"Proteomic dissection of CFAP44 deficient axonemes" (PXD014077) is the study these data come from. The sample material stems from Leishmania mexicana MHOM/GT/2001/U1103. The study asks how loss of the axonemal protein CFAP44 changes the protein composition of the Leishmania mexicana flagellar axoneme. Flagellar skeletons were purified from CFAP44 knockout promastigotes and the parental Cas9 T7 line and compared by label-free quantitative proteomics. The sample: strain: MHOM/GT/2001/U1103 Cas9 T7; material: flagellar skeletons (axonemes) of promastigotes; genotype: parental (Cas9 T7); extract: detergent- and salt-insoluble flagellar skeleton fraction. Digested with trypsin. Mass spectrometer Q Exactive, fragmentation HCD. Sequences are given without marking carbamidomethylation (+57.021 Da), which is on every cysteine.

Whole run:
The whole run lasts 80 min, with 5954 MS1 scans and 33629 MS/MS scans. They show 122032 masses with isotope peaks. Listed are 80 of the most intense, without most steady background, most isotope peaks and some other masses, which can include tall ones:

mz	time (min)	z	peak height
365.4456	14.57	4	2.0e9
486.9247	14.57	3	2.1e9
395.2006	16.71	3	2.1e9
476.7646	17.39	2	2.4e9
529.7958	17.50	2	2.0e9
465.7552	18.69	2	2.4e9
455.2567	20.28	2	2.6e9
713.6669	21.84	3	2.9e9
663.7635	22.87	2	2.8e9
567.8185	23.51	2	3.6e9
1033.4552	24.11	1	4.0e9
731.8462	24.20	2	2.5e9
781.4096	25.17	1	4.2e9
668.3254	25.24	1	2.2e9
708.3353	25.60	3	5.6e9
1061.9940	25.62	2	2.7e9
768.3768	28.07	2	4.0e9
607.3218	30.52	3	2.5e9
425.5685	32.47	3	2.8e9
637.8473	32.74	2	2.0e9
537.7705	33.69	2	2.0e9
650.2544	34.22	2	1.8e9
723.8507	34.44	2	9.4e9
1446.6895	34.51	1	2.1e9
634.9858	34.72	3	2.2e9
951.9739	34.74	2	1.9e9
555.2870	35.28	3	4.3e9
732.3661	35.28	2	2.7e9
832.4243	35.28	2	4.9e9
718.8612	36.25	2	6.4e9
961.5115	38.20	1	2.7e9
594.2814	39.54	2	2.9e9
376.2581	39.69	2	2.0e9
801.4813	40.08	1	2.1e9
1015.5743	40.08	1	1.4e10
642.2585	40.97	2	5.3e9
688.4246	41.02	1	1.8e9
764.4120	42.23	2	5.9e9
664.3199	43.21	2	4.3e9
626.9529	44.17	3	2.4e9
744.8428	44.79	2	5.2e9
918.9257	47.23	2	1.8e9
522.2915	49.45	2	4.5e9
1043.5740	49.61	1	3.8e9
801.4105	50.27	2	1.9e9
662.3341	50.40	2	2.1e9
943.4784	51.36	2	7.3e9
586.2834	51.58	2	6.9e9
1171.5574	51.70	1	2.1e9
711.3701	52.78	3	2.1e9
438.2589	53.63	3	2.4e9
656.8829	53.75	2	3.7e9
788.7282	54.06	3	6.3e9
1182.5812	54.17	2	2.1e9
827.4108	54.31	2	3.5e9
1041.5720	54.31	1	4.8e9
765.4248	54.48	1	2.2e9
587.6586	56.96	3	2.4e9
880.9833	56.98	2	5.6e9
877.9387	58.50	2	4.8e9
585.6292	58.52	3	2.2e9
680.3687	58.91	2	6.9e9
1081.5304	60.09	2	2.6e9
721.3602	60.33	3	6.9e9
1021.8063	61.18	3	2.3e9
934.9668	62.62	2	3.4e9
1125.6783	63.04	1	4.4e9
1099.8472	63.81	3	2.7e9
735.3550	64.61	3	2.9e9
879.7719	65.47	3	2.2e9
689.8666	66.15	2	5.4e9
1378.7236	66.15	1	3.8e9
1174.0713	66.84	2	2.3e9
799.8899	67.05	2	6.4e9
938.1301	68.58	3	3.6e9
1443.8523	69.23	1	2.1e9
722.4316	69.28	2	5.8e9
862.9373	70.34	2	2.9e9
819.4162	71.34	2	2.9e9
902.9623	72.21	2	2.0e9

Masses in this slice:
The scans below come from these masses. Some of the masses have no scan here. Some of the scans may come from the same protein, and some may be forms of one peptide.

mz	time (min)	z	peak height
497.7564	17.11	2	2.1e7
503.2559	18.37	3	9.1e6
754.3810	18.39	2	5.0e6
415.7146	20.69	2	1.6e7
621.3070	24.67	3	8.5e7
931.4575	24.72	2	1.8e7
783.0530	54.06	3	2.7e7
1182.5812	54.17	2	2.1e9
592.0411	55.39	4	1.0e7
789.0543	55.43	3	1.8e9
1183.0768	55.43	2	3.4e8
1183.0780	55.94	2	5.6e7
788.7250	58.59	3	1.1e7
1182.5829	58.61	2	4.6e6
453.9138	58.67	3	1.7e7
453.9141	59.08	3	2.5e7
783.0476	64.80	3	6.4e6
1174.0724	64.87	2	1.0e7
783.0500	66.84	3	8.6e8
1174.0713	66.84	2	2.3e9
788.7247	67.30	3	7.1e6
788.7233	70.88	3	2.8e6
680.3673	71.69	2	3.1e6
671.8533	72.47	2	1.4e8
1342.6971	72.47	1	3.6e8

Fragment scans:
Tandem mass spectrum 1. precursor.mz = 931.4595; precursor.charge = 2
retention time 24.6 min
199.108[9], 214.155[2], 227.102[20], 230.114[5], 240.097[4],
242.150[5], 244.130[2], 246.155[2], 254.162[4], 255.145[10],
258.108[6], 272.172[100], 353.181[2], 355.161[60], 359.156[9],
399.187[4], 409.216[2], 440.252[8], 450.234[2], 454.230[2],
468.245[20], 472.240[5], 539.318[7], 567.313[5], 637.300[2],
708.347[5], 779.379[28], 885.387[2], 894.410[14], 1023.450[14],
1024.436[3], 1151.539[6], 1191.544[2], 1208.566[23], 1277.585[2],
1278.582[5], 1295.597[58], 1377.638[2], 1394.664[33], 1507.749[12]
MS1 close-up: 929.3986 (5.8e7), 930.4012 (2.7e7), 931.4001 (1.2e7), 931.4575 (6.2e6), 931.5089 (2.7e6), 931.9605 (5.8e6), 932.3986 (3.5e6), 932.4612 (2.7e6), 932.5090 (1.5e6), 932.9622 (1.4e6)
Proposed sequence: PEQLVSGKEDAANNYAR
Certainty: almost certain, 99%
Ion assignments: 355.161 is b3; 1295.597 is y12; 1394.664 is y13; 779.379 is y7; 1208.566 is y11; 227.102 is b2; 468.245 is b4; 1023.450 is y9; 894.410 is y8; 1507.749 is y14; 199.108 is a2; 440.252 is a4; 539.318 is a5; 258.108 is internal EQ; 1151.539 is y10; 567.313 is b5; 230.114 is internal EQ-CO; 242.150 is internal QL; 708.347 is y6; 240.097 is internal EQ-H2O; 1191.544 is y11-NH3; 246.155 is y2; 409.216 is y3; 244.130 is internal VSG; 637.300 is y5; 450.234 is b4-H2O; 214.155 is internal QL-CO; 1277.585 is y12-H2O; 1377.638 is y13-NH3

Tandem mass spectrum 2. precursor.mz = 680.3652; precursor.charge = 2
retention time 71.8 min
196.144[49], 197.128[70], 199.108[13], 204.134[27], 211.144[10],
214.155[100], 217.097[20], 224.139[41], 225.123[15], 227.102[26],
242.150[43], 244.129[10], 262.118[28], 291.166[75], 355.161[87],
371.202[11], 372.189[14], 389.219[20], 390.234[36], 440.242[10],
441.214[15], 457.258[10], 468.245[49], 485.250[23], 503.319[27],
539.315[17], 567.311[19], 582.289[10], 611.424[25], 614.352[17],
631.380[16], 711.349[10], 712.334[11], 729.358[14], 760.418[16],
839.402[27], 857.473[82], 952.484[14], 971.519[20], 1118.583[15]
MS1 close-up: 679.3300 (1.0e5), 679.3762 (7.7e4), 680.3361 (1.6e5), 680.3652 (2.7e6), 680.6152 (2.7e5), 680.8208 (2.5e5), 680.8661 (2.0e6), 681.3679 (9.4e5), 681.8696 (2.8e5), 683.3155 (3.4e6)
Proposed sequence: QLFNPEQLVSGK
Certainty: almost certain, 99%
Ion assignments: 214.155 is a2; 355.161 is internal PEQ; 857.473 is y8; 291.166 is y3; 468.245 is internal PEQL; 242.150 is b2; 224.139 is b2-H2O; 390.234 is y4; 262.118 is internal FN; 204.134 is y2; 839.402 is b7-H2O; 503.319 is y5; 227.102 is internal PE; 485.250 is b4-H2O; 971.519 is y9; 389.219 is b3; 567.311 is internal PEQLV; 614.352 is y6-NH3; 760.418 is y7; 631.380 is y6; 1118.583 is y10; 225.123 is b2-NH3; 952.484 is b8-H2O; 372.189 is b3-NH3; 729.358 is b6; 199.108 is internal PE-CO; 712.334 is b6-NH3; 711.349 is b6-H2O; 244.129 is internal VSG

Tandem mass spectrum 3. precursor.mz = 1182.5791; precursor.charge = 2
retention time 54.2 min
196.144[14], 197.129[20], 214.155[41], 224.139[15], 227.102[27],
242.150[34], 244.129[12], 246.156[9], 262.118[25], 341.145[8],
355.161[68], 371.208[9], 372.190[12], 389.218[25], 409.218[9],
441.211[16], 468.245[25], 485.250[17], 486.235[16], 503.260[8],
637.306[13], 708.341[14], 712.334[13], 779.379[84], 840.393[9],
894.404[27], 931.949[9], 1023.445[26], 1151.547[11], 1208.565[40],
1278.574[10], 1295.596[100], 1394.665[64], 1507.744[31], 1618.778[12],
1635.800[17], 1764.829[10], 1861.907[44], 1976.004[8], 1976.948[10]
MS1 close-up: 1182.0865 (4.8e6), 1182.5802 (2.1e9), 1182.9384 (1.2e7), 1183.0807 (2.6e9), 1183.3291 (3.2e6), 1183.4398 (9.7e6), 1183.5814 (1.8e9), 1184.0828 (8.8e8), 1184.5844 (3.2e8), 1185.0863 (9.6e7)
Relative to scan 1, this peptide measures about 502.24 Da heavier. Recurring here: that scan's y7, y8, y9, y10, y11, y12, y13 and y14.
Proposed sequence: QLFNPEQLVSGKEDAANNYAR
Certainty: almost certain, 99%
Ion assignments: 1295.596 is y12; 779.379 is y7; 355.161 is internal PEQ; 1394.665 is y13; 1861.907 is y17; 214.155 is a2; 1208.565 is y11; 242.150 is b2; 1507.744 is y14; 227.102 is internal PE; 894.404 is y8; 1023.445 is y9; 389.218 is b3; 468.245 is internal PEQL; 262.118 is internal FN; 1635.800 is y15; 485.250 is b4-H2O; 486.235 is b4-NH3; 224.139 is b2-H2O; 708.341 is y6; 637.306 is y5; 712.334 is b6-NH3; 372.190 is b3-NH3; 1618.778 is y15-NH3; 244.129 is internal VSG; 1151.547 is y10; 1278.574 is y12-NH3; 246.156 is y2; 840.393 is b7-NH3; 409.218 is y3; 371.208 is b3-H2O; 503.260 is b4; 341.145 is internal NPE

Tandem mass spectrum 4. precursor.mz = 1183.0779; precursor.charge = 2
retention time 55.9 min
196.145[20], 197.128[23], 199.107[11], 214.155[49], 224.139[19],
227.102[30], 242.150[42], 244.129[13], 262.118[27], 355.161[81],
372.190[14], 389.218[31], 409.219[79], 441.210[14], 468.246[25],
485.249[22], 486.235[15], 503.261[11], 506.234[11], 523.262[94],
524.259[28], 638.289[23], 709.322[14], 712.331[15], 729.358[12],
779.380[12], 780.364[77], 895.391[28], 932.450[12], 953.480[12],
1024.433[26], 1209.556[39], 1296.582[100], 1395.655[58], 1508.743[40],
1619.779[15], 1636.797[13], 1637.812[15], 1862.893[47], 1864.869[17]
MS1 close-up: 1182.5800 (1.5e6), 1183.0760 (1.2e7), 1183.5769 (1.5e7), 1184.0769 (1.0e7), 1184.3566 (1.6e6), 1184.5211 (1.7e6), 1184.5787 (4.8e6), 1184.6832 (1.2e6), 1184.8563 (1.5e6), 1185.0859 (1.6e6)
Relative to scan 3, the neutral mass is about 1.00 Da heavier. Shared peaks include that scan's b2, b3, b4 and y3. Moved by the same mass: scan 3's y5 to 638.289, y6 to 709.322, y7 to 780.364, y8 to 895.391, y9 to 1024.433.
Proposed sequence: QLFNPEQLVSGKEDAAN(+0.98)NYAR
Certainty: highly likely, 95%
Ion assignments: 1296.582 is y12; 523.262 is y4; 355.161 is internal PEQ; 409.219 is y3; 780.364 is y7; 1395.655 is y13; 214.155 is a2; 1862.893 is y17; 242.150 is b2; 1508.743 is y14; 1209.556 is y11; 389.218 is b3; 227.102 is internal PE; 895.391 is y8; 262.118 is internal FN; 1024.433 is y9; 468.246 is internal PEQL; 638.289 is y5; 485.249 is b4-H2O; 224.139 is b2-H2O; 486.235 is b4-NH3; 1637.812 is y15 isotope; 712.331 is b6-NH3; 1619.779 is y15-NH3; 709.322 is y6; 372.190 is b3-NH3; 1636.797 is y15; 244.129 is internal VSG; 953.480 is b8-NH3; 729.358 is b6; 506.234 is y4-NH3; 199.107 is internal PE-CO; 503.261 is b4

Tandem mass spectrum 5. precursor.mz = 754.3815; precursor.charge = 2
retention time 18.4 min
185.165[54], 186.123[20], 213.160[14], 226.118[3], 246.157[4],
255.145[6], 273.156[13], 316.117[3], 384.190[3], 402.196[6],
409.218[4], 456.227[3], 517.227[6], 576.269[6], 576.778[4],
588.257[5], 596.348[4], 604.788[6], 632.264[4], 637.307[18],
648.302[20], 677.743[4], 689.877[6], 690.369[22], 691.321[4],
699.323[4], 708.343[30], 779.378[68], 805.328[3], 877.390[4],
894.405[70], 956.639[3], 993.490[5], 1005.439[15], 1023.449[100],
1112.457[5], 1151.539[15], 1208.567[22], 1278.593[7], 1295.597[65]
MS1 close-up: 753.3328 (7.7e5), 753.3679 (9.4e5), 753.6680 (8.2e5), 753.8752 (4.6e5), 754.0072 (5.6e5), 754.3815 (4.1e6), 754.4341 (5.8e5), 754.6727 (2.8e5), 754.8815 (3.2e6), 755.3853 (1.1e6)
Against scan 1, the neutral mass is about 354.16 Da lighter. Recurring here: scan 1's y5, y6, y7, y8, y9, y10, y11 and y12. Shifted by that mass: scan 1's b5 to 213.160 (b2 here).
Proposed sequence: LVSGKEDAANNYAR
Certainty: almost certain, 99%
Ion assignments: 1023.449 is y9; 894.405 is y8; 779.378 is y7; 1295.597 is y12; 185.165 is a2; 708.343 is y6; 1208.567 is y11; 648.302 is y12++; 186.123 is internal GK; 637.307 is y5; 1151.539 is y10; 1005.439 is y9-H2O; 213.160 is b2; 273.156 is internal SGK; 604.788 is y11++; 402.196 is internal SGKE; 255.145 is internal SGK-H2O; 576.269 is y10++; 409.218 is y3; 246.157 is y2; 691.321 is y6-NH3

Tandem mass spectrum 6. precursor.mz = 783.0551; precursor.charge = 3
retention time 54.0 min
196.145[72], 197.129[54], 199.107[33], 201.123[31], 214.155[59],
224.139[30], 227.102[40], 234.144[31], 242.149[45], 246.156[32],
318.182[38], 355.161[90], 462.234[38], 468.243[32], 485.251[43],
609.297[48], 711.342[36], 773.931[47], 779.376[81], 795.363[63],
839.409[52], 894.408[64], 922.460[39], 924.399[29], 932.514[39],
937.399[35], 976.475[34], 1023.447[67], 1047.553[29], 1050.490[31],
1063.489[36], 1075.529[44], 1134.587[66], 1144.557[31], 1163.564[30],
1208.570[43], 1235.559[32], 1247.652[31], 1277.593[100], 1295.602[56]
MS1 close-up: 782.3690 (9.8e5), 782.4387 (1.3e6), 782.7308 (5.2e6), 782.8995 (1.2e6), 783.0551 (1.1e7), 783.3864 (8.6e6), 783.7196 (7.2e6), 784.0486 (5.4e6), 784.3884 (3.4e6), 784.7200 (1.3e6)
Against scan 3, the neutral mass is about 17.00 Da lighter. Recurring here: that scan's y2, y7, y8, y9, y11 and y12.
Proposed sequence: (-17.03)-QLFNPEQLVSGKEDAANNYAR
Certainty: highly likely, 90%
Ion assignments: 1277.593 is y12-H2O; 355.161 is b3-NH3; 779.376 is y7; 1023.447 is y9; 894.408 is y8; 1295.602 is y12; 197.129 is a2; 1208.570 is y11; 922.460 is y17-H2O++; 468.243 is internal PEQL; 246.156 is y2

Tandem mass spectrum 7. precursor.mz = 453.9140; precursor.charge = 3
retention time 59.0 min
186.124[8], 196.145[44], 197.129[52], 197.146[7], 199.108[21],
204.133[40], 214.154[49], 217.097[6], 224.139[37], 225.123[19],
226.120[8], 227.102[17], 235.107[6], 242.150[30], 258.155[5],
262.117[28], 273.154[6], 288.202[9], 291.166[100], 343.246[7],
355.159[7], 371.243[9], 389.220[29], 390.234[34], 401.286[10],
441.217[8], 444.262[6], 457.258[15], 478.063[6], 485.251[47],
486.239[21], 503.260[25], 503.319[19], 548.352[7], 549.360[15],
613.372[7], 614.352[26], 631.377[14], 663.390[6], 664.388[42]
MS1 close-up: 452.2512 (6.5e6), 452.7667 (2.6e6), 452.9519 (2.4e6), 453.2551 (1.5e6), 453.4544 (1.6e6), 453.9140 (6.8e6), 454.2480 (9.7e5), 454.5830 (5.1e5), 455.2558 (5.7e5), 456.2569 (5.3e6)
The same neutral mass as scan 2, at another charge, but 13 min earlier. Shared peaks include scan 2's b2, b3, y2, y3, y4, y5 and y6.
Proposed sequence: QLFNPEQLVSGK
Certainty: almost certain, 99%
Ion assignments: 291.166 is y3; 214.154 is a2; 485.251 is b4-H2O; 204.133 is y2; 224.139 is b2-H2O; 390.234 is y4; 242.150 is b2; 389.220 is b3; 262.117 is internal FN; 614.352 is y6-NH3; 503.260 is b4; 199.108 is internal PE-CO; 486.239 is b4-NH3; 503.319 is y5; 225.123 is b2-NH3; 227.102 is internal PE; 631.377 is y6; 186.124 is y2-H2O; 613.372 is y6-H2O; 355.159 is internal PEQ; 273.154 is y3-H2O

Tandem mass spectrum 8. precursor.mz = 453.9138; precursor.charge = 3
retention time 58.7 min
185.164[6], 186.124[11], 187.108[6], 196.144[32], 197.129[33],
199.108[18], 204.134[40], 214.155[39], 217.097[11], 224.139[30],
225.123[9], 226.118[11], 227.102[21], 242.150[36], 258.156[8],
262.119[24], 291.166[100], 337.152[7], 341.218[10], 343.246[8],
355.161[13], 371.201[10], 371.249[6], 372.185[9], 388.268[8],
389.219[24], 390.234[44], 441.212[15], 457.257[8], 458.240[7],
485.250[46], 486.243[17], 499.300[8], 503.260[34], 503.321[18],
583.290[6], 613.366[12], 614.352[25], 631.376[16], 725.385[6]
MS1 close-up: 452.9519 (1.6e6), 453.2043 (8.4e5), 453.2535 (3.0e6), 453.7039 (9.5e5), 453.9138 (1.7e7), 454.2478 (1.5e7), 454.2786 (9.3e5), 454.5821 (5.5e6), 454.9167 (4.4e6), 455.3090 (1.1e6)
The same precursor as scan 7 and at about the same time. Shared peaks include scan 7's b2, b3, b4, y2, y3, y4, y5 and y6.
Proposed sequence: QLFNPEQLVSGK
Certainty: almost certain, 99%
Ion assignments: 291.166 is y3; 485.250 is b4-H2O; 390.234 is y4; 204.134 is y2; 214.155 is a2; 242.150 is b2; 503.260 is b4; 224.139 is b2-H2O; 614.352 is y6-NH3; 262.119 is internal FN; 389.219 is b3; 227.102 is internal PE; 503.321 is y5; 199.108 is internal PE-CO; 631.376 is y6; 355.161 is internal PEQ; 613.366 is y6-H2O; 186.124 is y2-H2O; 341.218 is internal QLV; 225.123 is b2-NH3; 337.152 is internal PEQ-H2O; 187.108 is y2-NH3; 583.290 is b5-NH3

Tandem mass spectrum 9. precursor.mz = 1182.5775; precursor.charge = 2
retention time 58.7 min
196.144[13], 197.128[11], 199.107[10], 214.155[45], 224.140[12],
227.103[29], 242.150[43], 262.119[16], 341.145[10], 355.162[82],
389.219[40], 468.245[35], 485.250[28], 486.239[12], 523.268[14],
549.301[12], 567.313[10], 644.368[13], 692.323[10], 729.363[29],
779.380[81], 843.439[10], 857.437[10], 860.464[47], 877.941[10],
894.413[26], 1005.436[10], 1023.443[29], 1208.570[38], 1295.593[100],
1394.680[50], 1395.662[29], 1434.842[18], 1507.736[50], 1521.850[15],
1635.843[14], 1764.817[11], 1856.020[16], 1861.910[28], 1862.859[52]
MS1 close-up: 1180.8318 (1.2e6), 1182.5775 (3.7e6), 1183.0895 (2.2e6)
Same precursor as scan 3, but 5 min later. Shared peaks include that scan's y7, y8, y9, y11, y12, y13, y14 and y17.
Proposed sequence: QLFNPEQLVSGKEDAANNYAR
Certainty: highly likely, 90%
Ion assignments: 1295.593 is y12; 355.162 is internal PEQ; 779.380 is y7; 1394.680 is y13; 1507.736 is y14; 214.155 is a2; 242.150 is b2; 389.219 is b3; 1208.570 is y11; 468.245 is internal PEQL; 227.103 is internal PE; 1023.443 is y9; 729.363 is b6; 1861.910 is y17; 485.250 is b4-H2O; 894.413 is y8; 262.119 is internal FN; 523.268 is y4; 486.239 is b4-NH3; 224.140 is b2-H2O; 1764.817 is y16; 567.313 is internal PEQLV; 1005.436 is y9-H2O; 199.107 is internal PE-CO; 341.145 is internal NPE

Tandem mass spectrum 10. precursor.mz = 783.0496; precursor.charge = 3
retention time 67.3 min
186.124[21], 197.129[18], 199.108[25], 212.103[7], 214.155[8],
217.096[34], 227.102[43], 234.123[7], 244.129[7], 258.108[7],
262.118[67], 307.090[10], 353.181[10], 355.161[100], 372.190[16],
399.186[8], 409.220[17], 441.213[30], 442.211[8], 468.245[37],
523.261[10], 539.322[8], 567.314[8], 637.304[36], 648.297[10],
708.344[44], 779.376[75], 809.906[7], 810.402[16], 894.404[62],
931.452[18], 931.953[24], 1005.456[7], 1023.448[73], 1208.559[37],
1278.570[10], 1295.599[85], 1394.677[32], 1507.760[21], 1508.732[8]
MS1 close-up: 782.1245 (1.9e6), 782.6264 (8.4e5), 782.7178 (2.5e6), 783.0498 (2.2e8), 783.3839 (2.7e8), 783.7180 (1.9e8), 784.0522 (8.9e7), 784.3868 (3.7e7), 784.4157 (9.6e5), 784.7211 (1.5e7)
The same precursor as scan 6, but 13 min later. Recurring here: that scan's y7, y8, y9, y11 and y12.
Proposed sequence: (-17.03)-QLFNPEQLVSGKEDAANNYAR
Certainty: almost certain, 99%
Ion assignments: 355.161 is b3-NH3; 1295.599 is y12; 779.376 is y7; 1023.448 is y9; 262.118 is internal FN; 894.404 is y8; 708.344 is y6; 227.102 is internal PE; 1208.559 is y11; 468.245 is internal PEQL; 637.304 is y5; 1394.677 is y13; 199.108 is internal PE-CO; 931.953 is y17++ isotope; 186.124 is internal GK; 1507.760 is y14; 931.452 is y17++; 197.129 is a2; 409.220 is y3; 372.190 is b3; 648.297 is y12++; 523.261 is y4; 1278.570 is y12-NH3; 567.314 is internal PEQLV; 244.129 is internal VSG; 212.103 is internal NP; 234.123 is internal FN-CO; 258.108 is internal EQ; 809.906 is y15-NH3++

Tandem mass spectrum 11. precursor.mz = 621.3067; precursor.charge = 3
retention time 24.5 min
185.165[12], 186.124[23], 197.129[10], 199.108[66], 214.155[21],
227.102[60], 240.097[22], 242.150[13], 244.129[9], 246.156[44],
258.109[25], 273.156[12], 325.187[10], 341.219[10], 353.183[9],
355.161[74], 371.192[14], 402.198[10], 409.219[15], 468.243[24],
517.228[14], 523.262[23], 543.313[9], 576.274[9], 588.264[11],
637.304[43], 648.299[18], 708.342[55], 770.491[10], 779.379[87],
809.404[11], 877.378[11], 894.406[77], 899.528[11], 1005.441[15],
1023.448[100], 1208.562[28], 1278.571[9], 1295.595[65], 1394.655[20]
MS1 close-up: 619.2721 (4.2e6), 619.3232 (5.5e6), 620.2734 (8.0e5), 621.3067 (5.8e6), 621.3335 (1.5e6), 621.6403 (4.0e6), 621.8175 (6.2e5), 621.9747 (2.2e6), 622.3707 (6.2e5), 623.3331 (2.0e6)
The same neutral mass as scan 1, in a different charge state and at about the same time. Recurring here: that scan's y5, y6, y7, y8, y9, y11, y12 and y13.
Proposed sequence: PEQLVSGKEDAANNYAR
Certainty: almost certain, 99%
Ion assignments: 1023.448 is y9; 779.379 is y7; 894.406 is y8; 355.161 is b3; 199.108 is a2; 1295.595 is y12; 227.102 is b2; 708.342 is y6; 246.156 is y2; 637.304 is y5; 1208.562 is y11; 258.109 is internal EQ; 468.243 is b4; 523.262 is y4; 186.124 is internal GK; 240.097 is internal EQ-H2O; 214.155 is internal QL-CO; 1394.655 is y13; 648.299 is y12++; 1005.441 is y9-H2O; 409.219 is y3; 371.192 is internal EQL; 242.150 is internal QL; 273.156 is internal SGK; 809.404 is y15-H2O++; 877.378 is y8-NH3; 341.219 is internal QLV; 402.198 is internal SGKE; 353.183 is internal EQL-H2O; 1278.571 is y12-NH3; 576.274 is y10++; 244.129 is internal VSG

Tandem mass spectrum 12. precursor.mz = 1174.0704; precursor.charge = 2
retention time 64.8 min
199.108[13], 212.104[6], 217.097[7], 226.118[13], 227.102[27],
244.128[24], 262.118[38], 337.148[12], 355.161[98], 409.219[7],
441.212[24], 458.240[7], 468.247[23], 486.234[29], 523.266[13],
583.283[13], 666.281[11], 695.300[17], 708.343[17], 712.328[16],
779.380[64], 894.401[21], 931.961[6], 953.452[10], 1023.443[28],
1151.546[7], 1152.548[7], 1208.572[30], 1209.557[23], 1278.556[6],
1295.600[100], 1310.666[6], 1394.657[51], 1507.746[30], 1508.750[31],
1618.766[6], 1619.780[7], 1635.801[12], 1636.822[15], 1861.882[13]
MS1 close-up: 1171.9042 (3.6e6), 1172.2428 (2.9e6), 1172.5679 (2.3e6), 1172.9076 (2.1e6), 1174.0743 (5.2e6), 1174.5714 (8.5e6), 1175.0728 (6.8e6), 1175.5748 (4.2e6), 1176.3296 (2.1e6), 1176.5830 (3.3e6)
The same neutral mass as scan 10, at another charge, but 2 min earlier. The peaks in common include that scan's y6, y7, y8, y9, y11, y12, y13 and y14.
Proposed sequence: (-17.03)-QLFNPEQLVSGKEDAANNYAR
Certainty: almost certain, 99%
Ion assignments: 1295.600 is y12; 355.161 is b3-NH3; 779.380 is y7; 1394.657 is y13; 262.118 is internal FN; 1508.750 is y14 isotope; 1208.572 is y11; 1507.746 is y14; 486.234 is b4; 1023.443 is y9; 227.102 is internal PE; 244.128 is internal VSG; 468.247 is internal PEQL; 894.401 is y8; 708.343 is y6; 695.300 is b6-NH3; 712.328 is b6; 199.108 is internal PE-CO; 226.118 is internal VSG-H2O; 583.283 is b5; 1861.882 is y17; 523.266 is y4; 1635.801 is y15; 409.219 is y3; 458.240 is a4; 1152.548 is y10 isotope; 1619.780 is y15-NH3 isotope; 1151.546 is y10; 1618.766 is y15-NH3; 212.104 is internal NP; 1278.556 is y12-NH3

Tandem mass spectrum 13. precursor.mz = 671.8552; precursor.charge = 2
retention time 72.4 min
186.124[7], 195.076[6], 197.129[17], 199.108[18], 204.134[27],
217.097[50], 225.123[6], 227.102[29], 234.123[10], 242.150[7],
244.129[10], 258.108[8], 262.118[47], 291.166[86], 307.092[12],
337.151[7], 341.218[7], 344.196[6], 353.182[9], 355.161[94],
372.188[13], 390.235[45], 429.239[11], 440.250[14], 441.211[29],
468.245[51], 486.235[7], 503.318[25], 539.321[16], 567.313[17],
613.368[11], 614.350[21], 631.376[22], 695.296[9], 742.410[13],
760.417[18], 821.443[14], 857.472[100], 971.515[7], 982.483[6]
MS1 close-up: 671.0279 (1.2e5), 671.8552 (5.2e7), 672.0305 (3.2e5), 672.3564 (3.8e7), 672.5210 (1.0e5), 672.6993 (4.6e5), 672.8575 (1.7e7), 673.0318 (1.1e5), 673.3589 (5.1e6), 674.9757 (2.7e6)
Against scan 2, the neutral mass is about 17.02 Da lighter. Shared peaks include scan 2's y2, y3, y4, y5, y6, y7, y8 and y9. Shifted by that mass: scan 2's b2 to 225.123.
Proposed sequence: (-17.03)-QLFNPEQLVSGK
Certainty: almost certain, 99%
Ion assignments: 857.472 is y8; 355.161 is b3-NH3; 291.166 is y3; 468.245 is internal PEQL; 262.118 is internal FN; 390.235 is y4; 227.102 is internal PE; 204.134 is y2; 503.318 is y5; 631.376 is y6; 614.350 is y6-NH3; 760.417 is y7; 199.108 is internal PE-CO; 567.313 is internal PEQLV; 197.129 is a2; 742.410 is y7-H2O; 372.188 is b3; 613.368 is y6-H2O; 429.239 is y8++; 244.129 is internal VSG; 234.123 is internal FN-CO; 258.108 is internal EQ; 242.150 is internal QL; 486.235 is b4; 341.218 is internal QLV; 971.515 is y9; 186.124 is y2-H2O; 225.123 is b2; 344.196 is a3

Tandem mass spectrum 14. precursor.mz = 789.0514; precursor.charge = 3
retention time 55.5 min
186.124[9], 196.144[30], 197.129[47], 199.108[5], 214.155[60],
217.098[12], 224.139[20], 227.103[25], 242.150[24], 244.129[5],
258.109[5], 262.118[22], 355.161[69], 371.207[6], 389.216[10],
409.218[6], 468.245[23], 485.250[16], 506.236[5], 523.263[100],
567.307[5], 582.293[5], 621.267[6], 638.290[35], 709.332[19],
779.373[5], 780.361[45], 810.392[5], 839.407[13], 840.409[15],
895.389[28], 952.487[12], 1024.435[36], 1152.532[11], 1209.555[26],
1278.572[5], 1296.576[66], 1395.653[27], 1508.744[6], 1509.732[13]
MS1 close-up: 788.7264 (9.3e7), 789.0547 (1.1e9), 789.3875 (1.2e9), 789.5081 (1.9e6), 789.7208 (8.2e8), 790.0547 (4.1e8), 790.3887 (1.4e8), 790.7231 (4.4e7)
Same neutral mass as scan 4, in a different charge state and at about the same time. Shared peaks include scan 4's y6, y7, y8, y9, y11, y12, y13 and y14.
Proposed sequence: QLFNPEQLVSGKEDAAN(+0.98)NYAR
Certainty: almost certain, 98%
Ion assignments: 523.263 is y4; 355.161 is y6++; 1296.576 is y12; 214.155 is a2; 780.361 is y7; 1024.435 is y9; 638.290 is y5; 895.389 is y8; 1395.653 is y13; 1209.555 is y11; 227.103 is internal PE; 242.150 is b2; 468.245 is internal PEQL; 262.118 is internal FN; 224.139 is b2-H2O; 709.332 is y6; 485.250 is b4-H2O; 839.407 is b7-H2O; 952.487 is b8-H2O; 1152.532 is y10; 389.216 is b3; 186.124 is internal GK; 621.267 is y5-NH3; 409.218 is y3; 1508.744 is y14; 371.207 is b3-H2O; 506.236 is y4-NH3; 199.108 is internal PE-CO; 1278.572 is y12-H2O; 582.293 is b5-H2O; 810.392 is y15-NH3++; 258.109 is internal EQ; 244.129 is internal VSG

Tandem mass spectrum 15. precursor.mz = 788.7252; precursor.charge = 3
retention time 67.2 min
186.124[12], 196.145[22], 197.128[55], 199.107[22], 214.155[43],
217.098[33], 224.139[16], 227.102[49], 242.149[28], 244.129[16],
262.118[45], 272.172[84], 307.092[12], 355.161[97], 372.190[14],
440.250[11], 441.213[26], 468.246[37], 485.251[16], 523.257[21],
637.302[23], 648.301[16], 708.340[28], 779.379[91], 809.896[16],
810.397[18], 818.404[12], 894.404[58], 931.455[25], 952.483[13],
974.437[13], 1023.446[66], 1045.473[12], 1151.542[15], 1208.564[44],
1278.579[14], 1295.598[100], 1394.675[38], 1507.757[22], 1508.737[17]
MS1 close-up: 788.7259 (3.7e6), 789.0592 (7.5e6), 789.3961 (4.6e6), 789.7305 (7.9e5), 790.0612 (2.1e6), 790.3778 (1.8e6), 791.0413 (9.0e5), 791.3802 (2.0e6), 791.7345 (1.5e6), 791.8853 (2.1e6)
Same neutral mass as scan 3, in a different charge state, but 13 min later. Recurring here: that scan's y7, y8, y9, y10, y11, y12, y13 and y14.
Proposed sequence: QLFNPEQLVSGKEDAANNYAR
Certainty: almost certain, 99%
Ion assignments: 1295.598 is y12; 355.161 is internal PEQ; 779.379 is y7; 1023.446 is y9; 894.404 is y8; 227.102 is internal PE; 262.118 is internal FN; 1208.564 is y11; 214.155 is a2; 1394.675 is y13; 468.246 is internal PEQL; 242.149 is b2; 708.340 is y6; 931.455 is y17++; 637.302 is y5; 1507.757 is y14; 199.107 is internal PE-CO; 523.257 is y4; 810.397 is y15-NH3++ isotope; 485.251 is b4-H2O; 648.301 is y12++; 244.129 is internal VSG; 224.139 is b2-H2O; 809.896 is y15-NH3++; 1151.542 is y10; 1278.579 is y12-NH3; 372.190 is b3-NH3; 952.483 is b8-H2O; 186.124 is internal GK; 818.404 is y15++

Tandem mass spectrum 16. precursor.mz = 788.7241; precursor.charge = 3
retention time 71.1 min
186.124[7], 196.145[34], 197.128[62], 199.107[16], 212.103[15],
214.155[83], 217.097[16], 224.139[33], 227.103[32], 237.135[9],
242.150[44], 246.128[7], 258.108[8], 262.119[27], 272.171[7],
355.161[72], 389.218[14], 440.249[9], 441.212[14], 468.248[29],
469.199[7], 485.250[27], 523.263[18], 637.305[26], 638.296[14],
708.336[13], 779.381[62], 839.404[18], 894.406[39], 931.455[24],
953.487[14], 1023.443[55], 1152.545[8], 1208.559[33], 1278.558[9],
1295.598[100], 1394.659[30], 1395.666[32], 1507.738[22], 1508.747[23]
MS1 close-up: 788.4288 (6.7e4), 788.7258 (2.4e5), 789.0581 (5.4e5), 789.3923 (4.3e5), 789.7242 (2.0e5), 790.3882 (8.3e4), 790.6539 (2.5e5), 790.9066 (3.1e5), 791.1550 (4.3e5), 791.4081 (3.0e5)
Same precursor as scan 15, but 4 min later. The peaks in common include scan 15's y7, y8, y9, y11, y12, y13, y14 and y17++.
Proposed sequence: QLFNPEQLVSGKEDAANNYAR
Certainty: almost certain, 99%
Ion assignments: 1295.598 is y12; 214.155 is a2; 355.161 is internal PEQ; 779.381 is y7; 1023.443 is y9; 242.150 is b2; 894.406 is y8; 224.139 is b2-H2O; 1208.559 is y11; 1395.666 is y13 isotope; 227.103 is internal PE; 1394.659 is y13; 468.248 is internal PEQL; 485.250 is b4-H2O; 262.119 is internal FN; 637.305 is y5; 931.455 is y17++; 1508.747 is y14 isotope; 1507.738 is y14; 839.404 is b7-H2O; 523.263 is y4; 199.107 is internal PE-CO; 212.103 is internal NP; 389.218 is b3; 708.336 is y6; 1278.558 is y12-NH3; 258.108 is internal EQ; 186.124 is internal GK

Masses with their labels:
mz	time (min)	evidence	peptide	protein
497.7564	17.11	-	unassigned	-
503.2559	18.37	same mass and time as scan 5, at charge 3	LVSGKEDAANNYAR	Tubulin alpha chain (E9AP62)
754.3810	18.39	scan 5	LVSGKEDAANNYAR	Tubulin alpha chain (E9AP62)
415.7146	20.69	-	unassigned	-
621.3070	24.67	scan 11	PEQLVSGKEDAANNYAR	Tubulin alpha chain (E9AP62)
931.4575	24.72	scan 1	PEQLVSGKEDAANNYAR	Tubulin alpha chain (E9AP62)
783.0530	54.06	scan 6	(-17.03)-QLFNPEQLVSGKEDAANNYAR	Tubulin alpha chain (E9AP62)
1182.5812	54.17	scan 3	QLFNPEQLVSGKEDAANNYAR	Tubulin alpha chain (E9AP62)
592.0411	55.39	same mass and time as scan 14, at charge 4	QLFNPEQLVSGKEDAAN(+0.98)NYAR	Tubulin alpha chain (E9AP62)
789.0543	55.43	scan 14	QLFNPEQLVSGKEDAAN(+0.98)NYAR	Tubulin alpha chain (E9AP62)
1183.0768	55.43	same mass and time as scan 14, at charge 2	QLFNPEQLVSGKEDAAN(+0.98)NYAR	Tubulin alpha chain (E9AP62)
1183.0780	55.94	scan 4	QLFNPEQLVSGKEDAAN(+0.98)NYAR	Tubulin alpha chain (E9AP62)
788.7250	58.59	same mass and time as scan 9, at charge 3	QLFNPEQLVSGKEDAANNYAR	Tubulin alpha chain (E9AP62)
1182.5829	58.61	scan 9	QLFNPEQLVSGKEDAANNYAR	Tubulin alpha chain (E9AP62)
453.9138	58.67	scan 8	QLFNPEQLVSGK	Tubulin alpha chain (E9AP62)
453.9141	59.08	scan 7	QLFNPEQLVSGK	Tubulin alpha chain (E9AP62)
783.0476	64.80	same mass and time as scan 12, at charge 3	(-17.03)-QLFNPEQLVSGKEDAANNYAR	Tubulin alpha chain (E9AP62)
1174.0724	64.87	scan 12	(-17.03)-QLFNPEQLVSGKEDAANNYAR	Tubulin alpha chain (E9AP62)
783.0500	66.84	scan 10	(-17.03)-QLFNPEQLVSGKEDAANNYAR	Tubulin alpha chain (E9AP62)
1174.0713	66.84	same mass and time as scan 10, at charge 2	(-17.03)-QLFNPEQLVSGKEDAANNYAR	Tubulin alpha chain (E9AP62)
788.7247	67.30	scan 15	QLFNPEQLVSGKEDAANNYAR	Tubulin alpha chain (E9AP62)
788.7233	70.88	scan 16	QLFNPEQLVSGKEDAANNYAR	Tubulin alpha chain (E9AP62)
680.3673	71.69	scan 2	QLFNPEQLVSGK	Tubulin alpha chain (E9AP62)
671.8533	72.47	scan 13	(-17.03)-QLFNPEQLVSGK	Tubulin alpha chain (E9AP62)
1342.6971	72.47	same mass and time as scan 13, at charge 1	(-17.03)-QLFNPEQLVSGK	Tubulin alpha chain (E9AP62)

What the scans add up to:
- Scans 1, 2, 3, 4, 5, 6, 7, 8, 9, 10, 11, 12, 13, 14, 15 and 16: 4 peptides of Tubulin alpha chain (LMXM_13_0280, E9AP62). These scans cover residues 182-202 of its 548 residues.